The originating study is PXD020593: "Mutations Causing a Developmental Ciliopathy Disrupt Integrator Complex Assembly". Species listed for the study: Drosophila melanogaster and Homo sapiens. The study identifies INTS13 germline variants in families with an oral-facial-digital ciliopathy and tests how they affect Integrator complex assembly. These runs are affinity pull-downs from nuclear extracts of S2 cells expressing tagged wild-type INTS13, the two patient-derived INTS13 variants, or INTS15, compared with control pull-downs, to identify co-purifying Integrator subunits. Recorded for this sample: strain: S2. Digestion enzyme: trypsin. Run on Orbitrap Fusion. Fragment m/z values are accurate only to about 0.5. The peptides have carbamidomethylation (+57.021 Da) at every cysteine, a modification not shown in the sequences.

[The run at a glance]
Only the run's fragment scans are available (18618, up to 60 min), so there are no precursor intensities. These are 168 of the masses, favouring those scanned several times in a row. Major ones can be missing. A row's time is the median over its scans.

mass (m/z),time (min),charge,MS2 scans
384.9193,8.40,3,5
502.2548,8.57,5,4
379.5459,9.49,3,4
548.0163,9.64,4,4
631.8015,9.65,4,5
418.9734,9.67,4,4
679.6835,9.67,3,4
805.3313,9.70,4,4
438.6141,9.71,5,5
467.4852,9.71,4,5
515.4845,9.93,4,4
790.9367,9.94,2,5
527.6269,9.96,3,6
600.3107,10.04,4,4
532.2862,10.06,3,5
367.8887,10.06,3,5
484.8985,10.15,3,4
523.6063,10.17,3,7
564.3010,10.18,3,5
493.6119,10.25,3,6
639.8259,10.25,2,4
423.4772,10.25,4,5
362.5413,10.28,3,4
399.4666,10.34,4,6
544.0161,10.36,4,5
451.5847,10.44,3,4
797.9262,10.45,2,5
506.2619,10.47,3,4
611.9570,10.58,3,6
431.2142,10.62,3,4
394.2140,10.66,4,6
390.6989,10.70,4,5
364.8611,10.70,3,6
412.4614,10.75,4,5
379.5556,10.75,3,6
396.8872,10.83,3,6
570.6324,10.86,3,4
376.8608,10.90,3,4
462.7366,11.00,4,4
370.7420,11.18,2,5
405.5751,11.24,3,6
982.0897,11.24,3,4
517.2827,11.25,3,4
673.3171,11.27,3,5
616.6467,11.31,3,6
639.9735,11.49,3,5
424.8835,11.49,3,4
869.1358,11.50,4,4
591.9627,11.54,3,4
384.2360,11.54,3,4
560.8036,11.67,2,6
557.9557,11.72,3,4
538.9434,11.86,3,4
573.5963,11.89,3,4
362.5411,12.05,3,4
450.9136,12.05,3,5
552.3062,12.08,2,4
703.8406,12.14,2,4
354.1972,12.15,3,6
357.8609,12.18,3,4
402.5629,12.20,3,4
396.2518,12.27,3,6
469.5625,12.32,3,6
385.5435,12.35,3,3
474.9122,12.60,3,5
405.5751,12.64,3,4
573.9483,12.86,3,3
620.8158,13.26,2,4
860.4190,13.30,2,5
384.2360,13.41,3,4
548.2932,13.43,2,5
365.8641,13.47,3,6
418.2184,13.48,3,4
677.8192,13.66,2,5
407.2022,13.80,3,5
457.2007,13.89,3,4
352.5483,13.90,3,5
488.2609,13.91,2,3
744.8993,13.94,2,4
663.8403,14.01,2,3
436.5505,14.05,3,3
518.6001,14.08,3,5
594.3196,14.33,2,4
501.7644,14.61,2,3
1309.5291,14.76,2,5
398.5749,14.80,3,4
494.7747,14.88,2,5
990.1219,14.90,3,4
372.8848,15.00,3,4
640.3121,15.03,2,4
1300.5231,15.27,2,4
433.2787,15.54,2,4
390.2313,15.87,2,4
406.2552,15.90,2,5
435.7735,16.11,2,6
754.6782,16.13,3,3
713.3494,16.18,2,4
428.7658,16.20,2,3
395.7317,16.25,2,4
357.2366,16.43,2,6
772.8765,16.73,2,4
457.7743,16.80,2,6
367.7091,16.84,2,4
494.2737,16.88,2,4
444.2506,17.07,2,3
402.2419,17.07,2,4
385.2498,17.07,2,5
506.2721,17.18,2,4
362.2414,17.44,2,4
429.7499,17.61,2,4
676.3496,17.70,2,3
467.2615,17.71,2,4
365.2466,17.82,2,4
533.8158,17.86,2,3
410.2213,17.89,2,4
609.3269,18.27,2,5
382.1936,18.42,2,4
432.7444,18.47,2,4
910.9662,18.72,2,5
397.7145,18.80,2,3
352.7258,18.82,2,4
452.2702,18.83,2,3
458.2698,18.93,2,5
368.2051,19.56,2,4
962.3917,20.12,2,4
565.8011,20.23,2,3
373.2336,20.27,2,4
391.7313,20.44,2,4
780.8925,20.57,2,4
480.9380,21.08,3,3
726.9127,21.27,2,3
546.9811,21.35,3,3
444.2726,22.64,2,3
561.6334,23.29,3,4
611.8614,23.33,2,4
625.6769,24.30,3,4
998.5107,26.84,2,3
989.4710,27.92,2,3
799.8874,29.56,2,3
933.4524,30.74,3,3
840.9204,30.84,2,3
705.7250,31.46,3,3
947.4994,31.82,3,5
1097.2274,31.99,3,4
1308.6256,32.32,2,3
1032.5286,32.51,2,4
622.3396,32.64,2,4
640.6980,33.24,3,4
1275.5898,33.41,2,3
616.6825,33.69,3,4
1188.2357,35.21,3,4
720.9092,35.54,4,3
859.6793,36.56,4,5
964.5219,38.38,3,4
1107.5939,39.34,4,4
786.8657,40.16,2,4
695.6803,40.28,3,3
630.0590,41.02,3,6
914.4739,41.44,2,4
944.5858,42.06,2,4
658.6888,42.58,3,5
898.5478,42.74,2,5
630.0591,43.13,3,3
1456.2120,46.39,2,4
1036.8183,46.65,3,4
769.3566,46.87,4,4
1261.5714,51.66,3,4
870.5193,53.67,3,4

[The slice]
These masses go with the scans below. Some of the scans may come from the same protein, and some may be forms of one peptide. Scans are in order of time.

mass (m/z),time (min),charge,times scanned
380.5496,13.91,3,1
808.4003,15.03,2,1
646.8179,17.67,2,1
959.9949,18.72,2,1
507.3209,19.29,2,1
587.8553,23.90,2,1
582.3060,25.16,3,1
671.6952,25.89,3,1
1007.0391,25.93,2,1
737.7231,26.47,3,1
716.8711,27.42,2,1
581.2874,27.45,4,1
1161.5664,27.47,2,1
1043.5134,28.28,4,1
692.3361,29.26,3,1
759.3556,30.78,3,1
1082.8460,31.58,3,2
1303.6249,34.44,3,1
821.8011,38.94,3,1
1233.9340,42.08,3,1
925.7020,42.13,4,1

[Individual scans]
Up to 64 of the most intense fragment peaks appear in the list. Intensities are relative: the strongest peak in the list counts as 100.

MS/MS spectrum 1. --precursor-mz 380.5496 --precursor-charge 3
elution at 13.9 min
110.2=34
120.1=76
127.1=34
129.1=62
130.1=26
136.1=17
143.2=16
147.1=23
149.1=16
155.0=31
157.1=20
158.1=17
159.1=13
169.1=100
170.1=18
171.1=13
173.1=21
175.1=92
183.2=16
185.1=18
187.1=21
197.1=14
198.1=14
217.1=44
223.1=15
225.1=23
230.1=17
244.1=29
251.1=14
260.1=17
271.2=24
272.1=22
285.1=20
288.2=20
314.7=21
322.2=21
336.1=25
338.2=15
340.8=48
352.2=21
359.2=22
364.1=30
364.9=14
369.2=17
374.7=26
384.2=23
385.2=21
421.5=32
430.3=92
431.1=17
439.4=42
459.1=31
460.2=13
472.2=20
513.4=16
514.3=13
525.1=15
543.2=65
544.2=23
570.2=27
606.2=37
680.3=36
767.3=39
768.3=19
Leading candidate: LMQSHLAAIR - confident
Fragment matches: 175.1 (y1), 217.1 (a2), 288.2 (y2), 340.8 (y6^2), 359.2 (y3), 374.7 (precursor-18^3), 384.2 (y7^2), 430.3 (y4), 431.1 (y4 isotope), 543.2 (y5), 544.2 (y5 isotope), 680.3 (y6), 767.3 (y7), 768.3 (y7 isotope)

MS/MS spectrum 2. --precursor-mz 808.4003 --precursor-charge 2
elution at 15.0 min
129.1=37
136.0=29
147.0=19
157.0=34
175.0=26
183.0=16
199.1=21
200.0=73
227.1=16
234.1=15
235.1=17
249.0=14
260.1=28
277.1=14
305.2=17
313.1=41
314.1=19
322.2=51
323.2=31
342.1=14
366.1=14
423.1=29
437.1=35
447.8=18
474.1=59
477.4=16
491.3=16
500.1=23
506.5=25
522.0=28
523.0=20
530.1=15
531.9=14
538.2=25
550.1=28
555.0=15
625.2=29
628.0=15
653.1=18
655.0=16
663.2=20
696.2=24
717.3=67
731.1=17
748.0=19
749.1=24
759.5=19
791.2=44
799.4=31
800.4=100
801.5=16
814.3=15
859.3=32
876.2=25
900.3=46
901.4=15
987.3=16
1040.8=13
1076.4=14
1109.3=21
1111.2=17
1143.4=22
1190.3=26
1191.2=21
Leading candidate: AQLLDAQQQEDAASK - confident
Fragment matches: 129.1 (y1-18), 147.0 (y1), 183.0 (b2-17), 200.0 (b2), 234.1 (y2), 305.2 (y3), 313.1 (b3), 491.3 (y5), 538.2 (y10^2), 731.1 (y7-17), 748.0 (y7), 799.4 (precursor-18^2), 876.2 (y8), 987.3 (y9-17), 1190.3 (y11), 1191.2 (y11 isotope)

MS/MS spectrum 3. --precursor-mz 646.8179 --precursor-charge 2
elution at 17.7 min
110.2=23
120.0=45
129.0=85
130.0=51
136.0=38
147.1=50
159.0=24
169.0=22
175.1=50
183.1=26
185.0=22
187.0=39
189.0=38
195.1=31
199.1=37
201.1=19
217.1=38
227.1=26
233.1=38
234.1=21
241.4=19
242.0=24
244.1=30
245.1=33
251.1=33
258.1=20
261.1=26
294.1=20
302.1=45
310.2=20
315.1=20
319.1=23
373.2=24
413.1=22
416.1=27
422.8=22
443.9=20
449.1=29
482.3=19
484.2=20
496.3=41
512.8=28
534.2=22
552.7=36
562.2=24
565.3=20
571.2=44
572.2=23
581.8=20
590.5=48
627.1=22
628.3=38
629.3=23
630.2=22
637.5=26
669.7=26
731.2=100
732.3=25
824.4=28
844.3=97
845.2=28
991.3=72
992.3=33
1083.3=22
Leading candidate: GMIFICSATHR - confident
Fragment matches: 120.0 (immonium F), 175.1 (y1), 189.0 (b2), 294.1 (y2-18), 302.1 (b3), 413.1 (y3), 422.8 (y7^2), 449.1 (b4), 484.2 (y4), 496.3 (y8^2), 534.2 (a5), 552.7 (y9^2), 562.2 (b5), 571.2 (y5), 731.2 (y6), 732.3 (y6 isotope), 844.3 (y7), 845.2 (y7 isotope), 991.3 (y8), 992.3 (y8 isotope)

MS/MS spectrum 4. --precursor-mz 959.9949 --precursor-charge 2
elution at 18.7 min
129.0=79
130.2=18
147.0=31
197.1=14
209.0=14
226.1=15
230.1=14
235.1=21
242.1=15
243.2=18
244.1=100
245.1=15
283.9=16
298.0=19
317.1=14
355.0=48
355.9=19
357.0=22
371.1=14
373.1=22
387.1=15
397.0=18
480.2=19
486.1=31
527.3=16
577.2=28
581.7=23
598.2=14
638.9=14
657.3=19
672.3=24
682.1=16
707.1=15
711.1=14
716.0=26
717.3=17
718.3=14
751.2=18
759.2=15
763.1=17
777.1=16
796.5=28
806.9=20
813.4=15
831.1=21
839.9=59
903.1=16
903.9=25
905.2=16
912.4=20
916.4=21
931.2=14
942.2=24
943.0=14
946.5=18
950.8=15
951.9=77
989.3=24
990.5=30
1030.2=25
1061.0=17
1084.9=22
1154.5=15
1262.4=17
Leading candidate: IKDNSVSSVGSEMVIEPK - confident
Fragment matches: 129.0 (y1-18), 147.0 (y1), 226.1 (y2-18), 242.1 (b2), 244.1 (y2), 355.0 (y3-18), 357.0 (b3), 373.1 (y3), 486.1 (y4), 657.3 (b6), 912.4 (b9-18), 950.8 (precursor-18^2), 951.9 (precursor-17^2), 989.3 (y9), 1262.4 (y12)

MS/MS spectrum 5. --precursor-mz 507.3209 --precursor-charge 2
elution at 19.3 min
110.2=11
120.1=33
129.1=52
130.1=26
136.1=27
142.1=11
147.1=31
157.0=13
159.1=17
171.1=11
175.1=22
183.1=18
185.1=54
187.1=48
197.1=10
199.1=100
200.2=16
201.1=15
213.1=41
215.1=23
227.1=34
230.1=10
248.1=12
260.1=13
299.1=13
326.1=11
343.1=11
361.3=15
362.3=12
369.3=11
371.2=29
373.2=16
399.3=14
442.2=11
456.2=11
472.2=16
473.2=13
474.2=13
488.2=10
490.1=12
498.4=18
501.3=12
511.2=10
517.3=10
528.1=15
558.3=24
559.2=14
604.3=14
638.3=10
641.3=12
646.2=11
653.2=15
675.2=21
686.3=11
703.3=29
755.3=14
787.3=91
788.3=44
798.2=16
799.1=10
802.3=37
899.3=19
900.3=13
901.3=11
Leading candidate: LITQANLLK - confident
Fragment matches: 129.1 (y1-18), 147.1 (y1), 199.1 (a2), 227.1 (b2), 260.1 (y2), 373.2 (y3), 456.2 (b4), 498.4 (precursor-18^2), 558.3 (y5), 641.3 (b6), 686.3 (y6), 787.3 (y7), 788.3 (y7 isotope)

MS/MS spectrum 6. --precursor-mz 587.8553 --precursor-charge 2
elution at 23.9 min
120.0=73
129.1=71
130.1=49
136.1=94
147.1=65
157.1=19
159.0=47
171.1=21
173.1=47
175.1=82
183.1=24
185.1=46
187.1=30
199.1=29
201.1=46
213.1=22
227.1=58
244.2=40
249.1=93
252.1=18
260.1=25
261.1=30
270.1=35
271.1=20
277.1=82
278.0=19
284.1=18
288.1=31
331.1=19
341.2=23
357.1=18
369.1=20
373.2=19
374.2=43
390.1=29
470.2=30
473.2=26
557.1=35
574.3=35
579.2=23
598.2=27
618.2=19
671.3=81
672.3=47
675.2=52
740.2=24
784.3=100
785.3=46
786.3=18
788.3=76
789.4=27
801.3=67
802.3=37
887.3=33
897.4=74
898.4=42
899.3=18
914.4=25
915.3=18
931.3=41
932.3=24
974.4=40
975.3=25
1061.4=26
Leading candidate: LSSVLTTVLNK - confident
Fragment matches: 147.1 (y1), 173.1 (a2), 183.1 (b2-18), 201.1 (b2), 260.1 (a3), 261.1 (y2), 270.1 (b3-18), 288.1 (b3), 357.1 (y3-17), 369.1 (b4-18), 374.2 (y3), 473.2 (y4), 574.3 (y5), 675.2 (y6), 788.3 (y7), 789.4 (y7 isotope), 801.3 (b8), 802.3 (b8 isotope), 887.3 (y8), 914.4 (b9), 915.3 (b9 isotope), 974.4 (y9), 975.3 (y9 isotope), 1061.4 (y10)

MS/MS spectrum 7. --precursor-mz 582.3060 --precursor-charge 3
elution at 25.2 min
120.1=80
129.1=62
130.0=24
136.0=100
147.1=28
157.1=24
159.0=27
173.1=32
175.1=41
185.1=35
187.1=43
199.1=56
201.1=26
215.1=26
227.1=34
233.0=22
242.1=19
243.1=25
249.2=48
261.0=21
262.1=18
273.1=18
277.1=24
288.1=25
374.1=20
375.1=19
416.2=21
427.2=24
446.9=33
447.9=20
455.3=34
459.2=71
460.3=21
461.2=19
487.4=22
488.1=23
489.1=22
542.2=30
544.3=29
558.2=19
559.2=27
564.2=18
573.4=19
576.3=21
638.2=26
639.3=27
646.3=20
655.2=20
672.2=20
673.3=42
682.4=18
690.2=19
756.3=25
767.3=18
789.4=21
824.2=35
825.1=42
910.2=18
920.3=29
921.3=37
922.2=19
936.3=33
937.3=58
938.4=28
Leading candidate: NPYLALVGPM[Oxidation]EQQLR - confident
Fragment matches: 136.0 (immonium Y), 157.1 (y1-18), 175.1 (y1), 288.1 (y2), 416.2 (y3), 459.2 (y7^2), 488.1 (y8^2 or b4), 544.3 (y4), 559.2 (b5), 576.3 (precursor-18^3), 672.2 (b6), 673.3 (y5), 767.3 (y13^2)

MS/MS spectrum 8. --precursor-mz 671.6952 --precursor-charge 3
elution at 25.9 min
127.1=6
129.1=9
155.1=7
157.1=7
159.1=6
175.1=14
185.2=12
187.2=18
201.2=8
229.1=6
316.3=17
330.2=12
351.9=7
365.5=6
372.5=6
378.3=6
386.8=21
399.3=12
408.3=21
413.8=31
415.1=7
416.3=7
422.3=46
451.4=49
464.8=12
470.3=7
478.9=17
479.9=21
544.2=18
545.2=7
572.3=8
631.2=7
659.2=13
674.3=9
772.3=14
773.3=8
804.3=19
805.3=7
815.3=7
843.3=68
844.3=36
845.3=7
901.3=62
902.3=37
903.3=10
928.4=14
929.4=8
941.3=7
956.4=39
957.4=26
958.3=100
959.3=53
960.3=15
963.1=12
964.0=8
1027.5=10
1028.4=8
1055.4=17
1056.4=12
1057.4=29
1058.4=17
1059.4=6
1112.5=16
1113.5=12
Leading candidate: QRNPYLALVGPMEQQLR - confident
Fragment matches: 175.1 (y1), 330.2 (b5^2), 386.8 (b6^2), 422.3 (b7^2), 451.4 (y7^2), 478.9 (b8^2), 479.9 (y8^2), 544.2 (y4), 545.2 (y4 isotope), 631.2 (a5), 659.2 (b5), 772.3 (b6), 773.3 (b6 isotope), 804.3 (y6), 805.3 (y6 isotope), 815.3 (a7), 843.3 (b7), 844.3 (b7 isotope), 901.3 (y7), 902.3 (y7 isotope), 941.3 (y8-17), 956.4 (b8), 957.4 (b8 isotope), 958.3 (y8), 959.3 (y8 isotope), 1055.4 (b9), 1056.4 (b9 isotope), 1057.4 (y9), 1058.4 (y9 isotope), 1112.5 (b10), 1113.5 (b10 isotope)

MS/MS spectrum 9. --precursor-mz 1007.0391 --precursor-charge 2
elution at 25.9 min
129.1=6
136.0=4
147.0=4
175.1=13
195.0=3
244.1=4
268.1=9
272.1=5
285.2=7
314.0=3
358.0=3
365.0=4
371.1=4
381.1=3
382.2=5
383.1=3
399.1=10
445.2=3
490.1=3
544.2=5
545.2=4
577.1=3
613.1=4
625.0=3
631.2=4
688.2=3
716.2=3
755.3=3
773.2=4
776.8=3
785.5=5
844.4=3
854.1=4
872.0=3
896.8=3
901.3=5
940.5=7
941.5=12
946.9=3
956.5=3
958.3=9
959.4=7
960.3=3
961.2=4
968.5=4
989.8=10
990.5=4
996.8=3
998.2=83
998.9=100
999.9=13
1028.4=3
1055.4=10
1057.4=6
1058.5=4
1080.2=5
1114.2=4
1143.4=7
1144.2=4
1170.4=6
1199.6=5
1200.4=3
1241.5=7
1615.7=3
The same neutral mass as scan 8, at another charge and at about the same time. Recurring here: that scan's b8, b9, y1, y4, y7, y8 and y9.
Leading candidate: QRNPYLALVGPMEQQLR - confident
Fragment matches: 136.0 (immonium Y), 175.1 (y1), 268.1 (b2-17), 285.2 (b2), 371.1 (a3), 381.1 (b3-18), 382.2 (b3-17), 399.1 (b3 or y3-17), 544.2 (y4), 631.2 (a5), 755.3 (b6-17), 901.3 (y7), 956.5 (b8), 958.3 (y8), 998.2 (precursor-18^2), 998.9 (precursor-17^2), 1055.4 (b9), 1057.4 (y9), 1058.5 (y9 isotope), 1241.5 (y11)

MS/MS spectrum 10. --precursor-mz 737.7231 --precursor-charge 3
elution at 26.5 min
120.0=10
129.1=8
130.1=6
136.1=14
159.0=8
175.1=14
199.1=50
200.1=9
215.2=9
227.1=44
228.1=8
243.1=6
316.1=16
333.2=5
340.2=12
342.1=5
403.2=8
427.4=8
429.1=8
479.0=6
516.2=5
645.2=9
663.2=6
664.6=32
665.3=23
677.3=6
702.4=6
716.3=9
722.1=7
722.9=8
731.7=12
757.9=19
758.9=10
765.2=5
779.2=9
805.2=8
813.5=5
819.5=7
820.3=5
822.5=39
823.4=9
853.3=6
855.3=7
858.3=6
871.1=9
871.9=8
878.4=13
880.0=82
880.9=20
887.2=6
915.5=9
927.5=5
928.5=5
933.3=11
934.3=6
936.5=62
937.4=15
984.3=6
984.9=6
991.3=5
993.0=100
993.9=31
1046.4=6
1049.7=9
Leading candidate: IIILDEADSMTHAAQSALRR - confident
Fragment matches: 175.1 (y1), 199.1 (a2), 227.1 (b2), 340.2 (b3), 664.6 (y12^2), 731.7 (precursor-18^3), 757.9 (y14^2), 805.2 (b15^2), 822.5 (y15^2), 871.1 (y16-18^2), 880.0 (y16^2), 936.5 (y17^2), 993.0 (y18^2), 1049.7 (y19^2)

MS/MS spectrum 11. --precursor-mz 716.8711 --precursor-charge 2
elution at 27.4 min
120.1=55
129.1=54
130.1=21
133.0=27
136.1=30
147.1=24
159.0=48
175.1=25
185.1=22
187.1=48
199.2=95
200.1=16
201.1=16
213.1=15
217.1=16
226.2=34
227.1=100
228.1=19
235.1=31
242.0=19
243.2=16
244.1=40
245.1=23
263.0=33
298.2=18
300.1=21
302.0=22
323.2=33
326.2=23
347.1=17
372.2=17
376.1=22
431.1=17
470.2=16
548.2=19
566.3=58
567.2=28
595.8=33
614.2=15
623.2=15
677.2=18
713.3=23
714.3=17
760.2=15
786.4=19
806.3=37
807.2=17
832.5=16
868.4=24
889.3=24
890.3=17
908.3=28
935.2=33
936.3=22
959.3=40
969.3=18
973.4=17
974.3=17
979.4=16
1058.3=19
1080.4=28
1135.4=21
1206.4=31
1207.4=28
Leading candidate: ILASLEEELEMR - confident
Fragment matches: 175.1 (y1), 199.2 (a2), 227.1 (b2), 298.2 (b3), 470.2 (a5), 548.2 (y4), 677.2 (y5), 806.3 (y6), 807.2 (y6 isotope), 935.2 (y7), 936.3 (y7 isotope), 1135.4 (y9), 1206.4 (y10), 1207.4 (y10 isotope)

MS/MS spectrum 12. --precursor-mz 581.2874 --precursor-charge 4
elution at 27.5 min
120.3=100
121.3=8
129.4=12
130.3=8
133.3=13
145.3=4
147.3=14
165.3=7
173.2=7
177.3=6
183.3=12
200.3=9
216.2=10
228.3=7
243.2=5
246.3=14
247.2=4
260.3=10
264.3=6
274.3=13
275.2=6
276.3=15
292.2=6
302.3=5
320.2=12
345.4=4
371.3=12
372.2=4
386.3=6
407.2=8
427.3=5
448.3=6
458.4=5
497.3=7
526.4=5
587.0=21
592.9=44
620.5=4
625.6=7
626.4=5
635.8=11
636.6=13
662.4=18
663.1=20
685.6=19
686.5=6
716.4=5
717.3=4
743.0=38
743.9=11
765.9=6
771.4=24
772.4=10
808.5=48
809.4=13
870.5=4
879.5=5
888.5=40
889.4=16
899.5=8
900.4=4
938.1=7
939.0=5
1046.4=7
Leading candidate: DGFQVCMDVSHFKPSELVVK - confident
Fragment matches: 120.3 (immonium F), 145.3 (a2), 147.3 (y1), 228.3 (y2-18), 246.3 (y2), 274.3 (b5^2), 292.2 (a3), 302.3 (b3-18), 320.2 (b3), 345.4 (y3), 386.3 (y7^2), 448.3 (b4), 458.4 (y4), 635.8 (y11^2), 685.6 (y12^2), 743.0 (y13^2), 771.4 (y7), 772.4 (y7 isotope), 808.5 (y14^2), 888.5 (y15^2), 899.5 (y8), 900.4 (y8 isotope), 938.1 (y16^2)

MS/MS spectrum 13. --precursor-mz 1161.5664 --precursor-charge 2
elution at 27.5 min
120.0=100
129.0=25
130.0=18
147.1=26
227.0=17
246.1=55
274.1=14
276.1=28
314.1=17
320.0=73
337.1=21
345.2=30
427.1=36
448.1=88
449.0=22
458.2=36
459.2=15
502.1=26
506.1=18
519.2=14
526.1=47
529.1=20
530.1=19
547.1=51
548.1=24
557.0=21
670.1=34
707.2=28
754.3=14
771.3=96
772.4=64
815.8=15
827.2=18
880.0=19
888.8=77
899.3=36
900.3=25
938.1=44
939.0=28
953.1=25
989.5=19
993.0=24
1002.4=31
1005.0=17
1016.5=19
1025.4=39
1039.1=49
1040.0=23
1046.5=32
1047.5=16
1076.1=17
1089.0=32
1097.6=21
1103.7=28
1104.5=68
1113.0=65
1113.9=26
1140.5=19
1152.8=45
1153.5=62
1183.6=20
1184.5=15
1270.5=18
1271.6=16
Same neutral mass as scan 12, in a different charge state and at about the same time. Shared peaks include scan 12's y1, y2, y3, y4, y7, y8, y15^2 and y16^2.
Leading candidate: DGFQVCMDVSHFKPSELVVK - confident
Fragment matches: 120.0 (immonium F), 129.0 (y1-18), 147.1 (y1), 246.1 (y2), 320.0 (b3), 345.2 (y3), 448.1 (b4), 449.0 (b4 isotope), 458.2 (y4), 459.2 (y4 isotope), 519.2 (a5), 529.1 (b5-18), 547.1 (b5), 548.1 (b5 isotope), 707.2 (b6), 754.3 (y7-17), 771.3 (y7), 888.8 (y15^2), 899.3 (y8), 900.3 (y8 isotope), 938.1 (y16^2), 953.1 (b8), 989.5 (b17^2), 1002.4 (y17^2), 1046.5 (y9), 1047.5 (y9 isotope), 1104.5 (y19^2), 1152.8 (precursor-18^2), 1153.5 (precursor-17^2), 1183.6 (y10), 1184.5 (y10 isotope), 1270.5 (y11), 1271.6 (y11 isotope)

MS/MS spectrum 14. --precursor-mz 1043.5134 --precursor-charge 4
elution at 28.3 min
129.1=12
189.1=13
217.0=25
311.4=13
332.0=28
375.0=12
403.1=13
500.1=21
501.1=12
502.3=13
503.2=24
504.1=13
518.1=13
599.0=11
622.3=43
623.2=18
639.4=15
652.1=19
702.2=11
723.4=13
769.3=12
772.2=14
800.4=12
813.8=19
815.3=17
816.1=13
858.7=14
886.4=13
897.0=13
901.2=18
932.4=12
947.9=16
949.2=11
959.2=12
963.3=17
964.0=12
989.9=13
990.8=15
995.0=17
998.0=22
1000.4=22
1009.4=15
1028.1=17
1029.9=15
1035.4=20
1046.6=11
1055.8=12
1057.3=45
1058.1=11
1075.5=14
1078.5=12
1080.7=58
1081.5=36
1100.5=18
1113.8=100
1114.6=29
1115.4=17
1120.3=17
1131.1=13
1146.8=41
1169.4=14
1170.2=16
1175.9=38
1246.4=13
Leading candidate: SEDADESVVASGDVTIKEEESYDDKLIFVNAIAKPMAGK - confident
Fragment matches: 129.1 (y1-18), 189.1 (a2), 217.0 (b2), 332.0 (b3), 403.1 (b4), 500.1 (b5-18), 503.2 (y5), 518.1 (b5), 702.2 (y7), 815.3 (y8), 886.4 (y9), 932.4 (b9), 1000.4 (y10), 1028.1 (y28^3), 1057.3 (y29^3), 1080.7 (y30^3 or b21-18^2), 1113.8 (y31^3), 1146.8 (y32^3), 1170.2 (y21^2), 1175.9 (y33^3)

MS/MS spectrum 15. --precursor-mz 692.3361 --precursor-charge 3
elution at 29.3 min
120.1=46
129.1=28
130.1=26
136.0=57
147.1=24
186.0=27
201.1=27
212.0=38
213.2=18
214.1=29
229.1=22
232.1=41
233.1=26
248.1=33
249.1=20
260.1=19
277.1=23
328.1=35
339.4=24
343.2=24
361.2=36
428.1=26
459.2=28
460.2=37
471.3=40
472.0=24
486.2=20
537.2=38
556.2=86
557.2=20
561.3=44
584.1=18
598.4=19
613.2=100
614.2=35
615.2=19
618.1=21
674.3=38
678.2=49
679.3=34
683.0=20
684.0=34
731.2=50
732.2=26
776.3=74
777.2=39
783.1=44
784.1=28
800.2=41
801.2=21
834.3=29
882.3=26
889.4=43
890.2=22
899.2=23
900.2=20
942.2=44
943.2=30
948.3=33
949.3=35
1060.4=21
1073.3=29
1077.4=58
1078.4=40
Leading candidate: CVEGGDLPNMLLYGPPGTGK - confident
Fragment matches: 129.1 (y1-18), 136.0 (immonium Y), 147.1 (y1), 186.0 (y2-18), 232.1 (a2), 260.1 (b2), 428.1 (b4-18), 459.2 (y5), 537.2 (b10^2), 556.2 (y6), 557.2 (y6 isotope), 613.2 (y7), 614.2 (y7 isotope), 618.1 (b6), 731.2 (b7), 732.2 (b7 isotope), 776.3 (y8), 777.2 (y8 isotope), 889.4 (y9), 890.2 (y9 isotope), 942.2 (b9), 943.2 (b9 isotope), 1073.3 (b10)

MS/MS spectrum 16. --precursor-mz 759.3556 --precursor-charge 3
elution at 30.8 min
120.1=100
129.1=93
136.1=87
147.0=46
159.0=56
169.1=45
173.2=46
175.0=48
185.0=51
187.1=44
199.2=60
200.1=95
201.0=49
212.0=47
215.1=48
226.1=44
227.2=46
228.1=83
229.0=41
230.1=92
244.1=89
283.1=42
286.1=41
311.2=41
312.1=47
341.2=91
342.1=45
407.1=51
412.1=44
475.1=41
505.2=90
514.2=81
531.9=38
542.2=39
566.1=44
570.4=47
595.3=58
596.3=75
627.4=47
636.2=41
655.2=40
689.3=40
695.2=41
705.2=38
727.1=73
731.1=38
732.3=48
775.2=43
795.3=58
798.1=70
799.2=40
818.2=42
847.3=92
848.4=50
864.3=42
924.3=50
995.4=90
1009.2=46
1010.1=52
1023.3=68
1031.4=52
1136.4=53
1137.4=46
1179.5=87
Leading candidate: HDNNDMAQTLLDDVVTSYPK - confident
Fragment matches: 136.1 (immonium Y), 147.0 (y1), 226.1 (y2-18), 244.1 (y2), 407.1 (y3), 514.2 (b9^2), 595.3 (y5), 627.4 (b11^2), 727.1 (b6), 775.2 (y14^2), 798.1 (b7), 799.2 (b7 isotope), 1023.3 (y9), 1136.4 (y10), 1137.4 (y10 isotope)

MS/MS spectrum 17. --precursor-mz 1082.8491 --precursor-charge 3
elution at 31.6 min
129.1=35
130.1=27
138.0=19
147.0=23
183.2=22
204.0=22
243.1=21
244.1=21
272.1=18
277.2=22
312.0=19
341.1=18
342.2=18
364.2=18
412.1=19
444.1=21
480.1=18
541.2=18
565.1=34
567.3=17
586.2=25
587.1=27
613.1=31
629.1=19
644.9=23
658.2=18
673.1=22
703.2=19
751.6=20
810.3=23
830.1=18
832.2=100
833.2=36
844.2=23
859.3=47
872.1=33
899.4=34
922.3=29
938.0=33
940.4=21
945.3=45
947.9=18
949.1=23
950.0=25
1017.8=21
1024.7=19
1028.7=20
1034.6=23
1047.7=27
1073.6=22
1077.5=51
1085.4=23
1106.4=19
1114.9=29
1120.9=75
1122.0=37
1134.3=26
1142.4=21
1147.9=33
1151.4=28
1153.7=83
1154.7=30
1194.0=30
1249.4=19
Leading candidate: KGETGICIFAGDVTPVDIMCHLPAVCEEK - probable
Fragment matches: 147.0 (y1), 565.1 (y4), 586.2 (b6), 832.2 (y7), 833.2 (y7 isotope), 859.3 (b8), 899.4 (y15^2), 945.3 (y8), 950.0 (y16^2), 1077.5 (b10), 1085.4 (y19^2), 1106.4 (a11), 1120.9 (y20^2), 1134.3 (b11), 1142.4 (b21-18^2), 1151.4 (b21^2), 1249.4 (b12)

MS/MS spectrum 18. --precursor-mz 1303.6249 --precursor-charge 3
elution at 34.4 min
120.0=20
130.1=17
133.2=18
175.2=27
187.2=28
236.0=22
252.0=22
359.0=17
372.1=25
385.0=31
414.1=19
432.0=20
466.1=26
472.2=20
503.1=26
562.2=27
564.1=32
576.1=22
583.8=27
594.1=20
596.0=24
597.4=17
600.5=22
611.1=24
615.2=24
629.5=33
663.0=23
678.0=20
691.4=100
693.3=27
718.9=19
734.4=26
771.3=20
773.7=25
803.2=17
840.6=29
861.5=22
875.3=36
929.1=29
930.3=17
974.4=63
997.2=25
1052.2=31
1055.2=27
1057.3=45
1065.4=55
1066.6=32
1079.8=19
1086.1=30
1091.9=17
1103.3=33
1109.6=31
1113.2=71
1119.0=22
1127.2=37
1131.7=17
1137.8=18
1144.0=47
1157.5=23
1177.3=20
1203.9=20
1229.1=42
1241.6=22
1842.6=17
Leading candidate: FHLTPLSYETLEYASGFSSEQCSEGIVAISTNTLR selected as M+1 - possible; FHLTPLSYETLEYASGFSSEQ[Deamidated]CSEGIVAISTNTLR - unlikely
Fragment matches, assuming the first: 120.0 (immonium F), 175.2 (y1), 252.0 (y4^2), 372.1 (y3-17), 503.1 (y4), 596.0 (b5), 691.4 (y6), 875.3 (y8), 974.4 (y9), 1113.2 (y21-18^2), 1157.5 (y22^2)

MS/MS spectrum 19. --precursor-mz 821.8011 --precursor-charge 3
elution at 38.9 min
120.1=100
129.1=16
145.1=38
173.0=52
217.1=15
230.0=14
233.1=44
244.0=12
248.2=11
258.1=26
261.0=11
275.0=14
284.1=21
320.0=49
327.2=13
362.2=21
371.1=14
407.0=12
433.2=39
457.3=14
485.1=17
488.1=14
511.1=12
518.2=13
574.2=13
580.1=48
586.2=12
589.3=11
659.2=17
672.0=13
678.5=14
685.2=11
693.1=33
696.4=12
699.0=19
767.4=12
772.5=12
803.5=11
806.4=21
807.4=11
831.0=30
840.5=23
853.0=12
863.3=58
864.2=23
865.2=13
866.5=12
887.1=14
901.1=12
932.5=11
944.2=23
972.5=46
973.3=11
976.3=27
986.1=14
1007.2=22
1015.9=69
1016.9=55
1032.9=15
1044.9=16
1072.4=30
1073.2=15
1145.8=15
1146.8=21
Leading candidate: TAFISGLLVNDKDLIGLIFANTK - confident
Fragment matches: 120.1 (immonium F), 129.1 (y1-18), 145.1 (a2), 173.0 (b2), 217.1 (y4^2 or b4^2), 230.0 (y2-18), 248.2 (y2), 320.0 (b3), 362.2 (y3), 433.2 (y4 or b4), 580.1 (y5), 693.1 (y6), 803.5 (b8), 806.4 (y7), 807.4 (y7 isotope), 831.0 (y15^2), 863.3 (y8), 864.2 (y8 isotope), 944.2 (y17^2), 972.5 (y18^2), 976.3 (y9), 1015.9 (y19^2 or b19^2), 1072.4 (y20^2)

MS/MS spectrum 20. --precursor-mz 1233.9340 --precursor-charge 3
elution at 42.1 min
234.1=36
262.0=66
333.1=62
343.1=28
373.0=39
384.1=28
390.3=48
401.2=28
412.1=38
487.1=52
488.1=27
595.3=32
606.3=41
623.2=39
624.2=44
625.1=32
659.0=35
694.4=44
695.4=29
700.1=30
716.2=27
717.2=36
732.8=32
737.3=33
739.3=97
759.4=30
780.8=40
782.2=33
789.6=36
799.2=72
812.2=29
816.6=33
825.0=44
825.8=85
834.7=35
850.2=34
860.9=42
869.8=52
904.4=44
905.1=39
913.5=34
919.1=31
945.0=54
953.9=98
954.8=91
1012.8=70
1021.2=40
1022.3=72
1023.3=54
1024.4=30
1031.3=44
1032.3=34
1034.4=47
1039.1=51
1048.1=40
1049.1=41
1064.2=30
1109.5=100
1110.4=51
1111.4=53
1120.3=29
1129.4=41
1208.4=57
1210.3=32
Leading candidate: NFAGSSGLDGDSSGATATAASVVAAAAALVSGVELHPHFS - probable
Fragment matches: 234.1 (a2), 262.0 (b2), 333.1 (b3), 390.3 (y3 or b4), 487.1 (y4), 624.2 (y5), 716.2 (b8-18), 737.3 (y6), 869.8 (b20^2), 913.5 (b21^2), 1012.8 (b23^2), 1022.3 (y9), 1023.3 (y9 isotope), 1048.1 (b24^2), 1109.5 (y10), 1110.4 (y10 isotope), 1208.4 (y11)

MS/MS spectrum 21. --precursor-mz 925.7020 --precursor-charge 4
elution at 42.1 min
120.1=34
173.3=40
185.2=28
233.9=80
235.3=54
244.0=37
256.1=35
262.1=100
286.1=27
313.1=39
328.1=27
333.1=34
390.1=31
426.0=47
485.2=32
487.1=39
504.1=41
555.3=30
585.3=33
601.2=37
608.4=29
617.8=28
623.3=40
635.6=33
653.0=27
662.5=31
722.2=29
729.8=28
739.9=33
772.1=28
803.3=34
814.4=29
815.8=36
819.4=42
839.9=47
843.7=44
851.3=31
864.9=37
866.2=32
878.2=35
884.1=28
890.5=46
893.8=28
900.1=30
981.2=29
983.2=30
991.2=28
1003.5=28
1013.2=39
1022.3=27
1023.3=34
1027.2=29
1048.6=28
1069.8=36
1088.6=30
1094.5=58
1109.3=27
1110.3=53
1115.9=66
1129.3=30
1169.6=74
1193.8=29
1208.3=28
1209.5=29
Same neutral mass as scan 20, at another charge and at about the same time. The peaks in common include that scan's b2, b3, y4, y9 and y10.
Leading candidate: NFAGSSGLDGDSSGATATAASVVAAAAALVSGVELHPHFS - probable
Fragment matches: 120.1 (immonium F), 262.1 (b2), 333.1 (b3), 390.1 (y3 or b4), 487.1 (y4), 866.2 (y7), 893.8 (y29^3), 1003.5 (b11-18 or b23-18^2), 1022.3 (y9), 1027.2 (y33^3), 1109.3 (y10)

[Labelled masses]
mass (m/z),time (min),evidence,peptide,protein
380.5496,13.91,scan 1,LMQSHLAAIR,CG5641
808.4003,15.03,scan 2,AQLLDAQQQEDAASK,Klp3A
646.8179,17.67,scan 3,GMIFICSATHR,Sf3b3
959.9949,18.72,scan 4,IKDNSVSSVGSEMVIEPK,lola
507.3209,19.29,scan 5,LITQANLLK,Klp3A
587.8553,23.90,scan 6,LSSVLTTVLNK,Rrp5
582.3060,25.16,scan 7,NPYLALVGPM[Oxidation]EQQLR,Hsp23
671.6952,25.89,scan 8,QRNPYLALVGPMEQQLR,Hsp23
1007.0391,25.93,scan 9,QRNPYLALVGPMEQQLR,Hsp23
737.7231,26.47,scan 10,IIILDEADSMTHAAQSALRR,Rfc37
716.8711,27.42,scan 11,ILASLEEELEMR,Klp3A
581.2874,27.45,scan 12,DGFQVCMDVSHFKPSELVVK,Hsp23
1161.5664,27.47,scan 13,DGFQVCMDVSHFKPSELVVK,Hsp23
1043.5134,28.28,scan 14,SEDADESVVASGDVTIKEEESYDDKLIFVNAIAKPMAGK,NHP2
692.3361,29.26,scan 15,CVEGGDLPNMLLYGPPGTGK,Rfc37
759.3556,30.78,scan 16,HDNNDMAQTLLDDVVTSYPK,Rrp5
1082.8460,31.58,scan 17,KGETGICIFAGDVTPVDIMCHLPAVCEEK,NHP2
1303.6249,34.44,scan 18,FHLTPLSYETLEYASGFSSEQCSEGIVAISTNTLR selected as M+1 (only a guess),"Sf3b3, if the peptide is right"
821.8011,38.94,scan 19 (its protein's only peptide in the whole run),TAFISGLLVNDKDLIGLIFANTK,Irbp (rests on one peptide)
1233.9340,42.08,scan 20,NFAGSSGLDGDSSGATATAASVVAAAAALVSGVELHPHFS,lola
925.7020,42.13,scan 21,NFAGSSGLDGDSSGATATAASVVAAAAALVSGVELHPHFS,lola

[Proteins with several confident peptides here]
- Scans 2, 5 and 11: 3 peptides of EG:BACR25B3.9 protein (Klp3A, Q9XZ29). These scans cover residues 635-643, 822-833 and 900-914 of its 1212 residues.
- Scans 4, 20 and 21: 2 peptides of Longitudinals lacking protein, isoforms A/B/D/L (lola, Q7KQZ4). These scans cover residues 368-385 and 748-787 of its 787 residues.
- Scans 6 and 16: 2 peptides of rRNA biogenesis protein RRP5 (Rrp5, Q9VC94). These scans cover residues 1270-1280 and 1334-1353 of its 1430 residues.
- Scans 7, 8, 9, 12 and 13: 3 peptides of Heat shock protein 23 (Hsp23, P02516). These scans cover residues 31-47 and 69-88 of its 186 residues.
- Scans 10 and 15: 2 peptides of Replication factor C subunit 2 (Rfc37, Q9VX15). These scans cover residues 57-76 and 137-156 of its 353 residues.
- Scans 14 and 17: 2 peptides of H/ACA ribonucleoprotein complex subunit 2 (NHP2, Q9V3U2). These scans cover residues 9-47 and 80-108 of its 160 residues.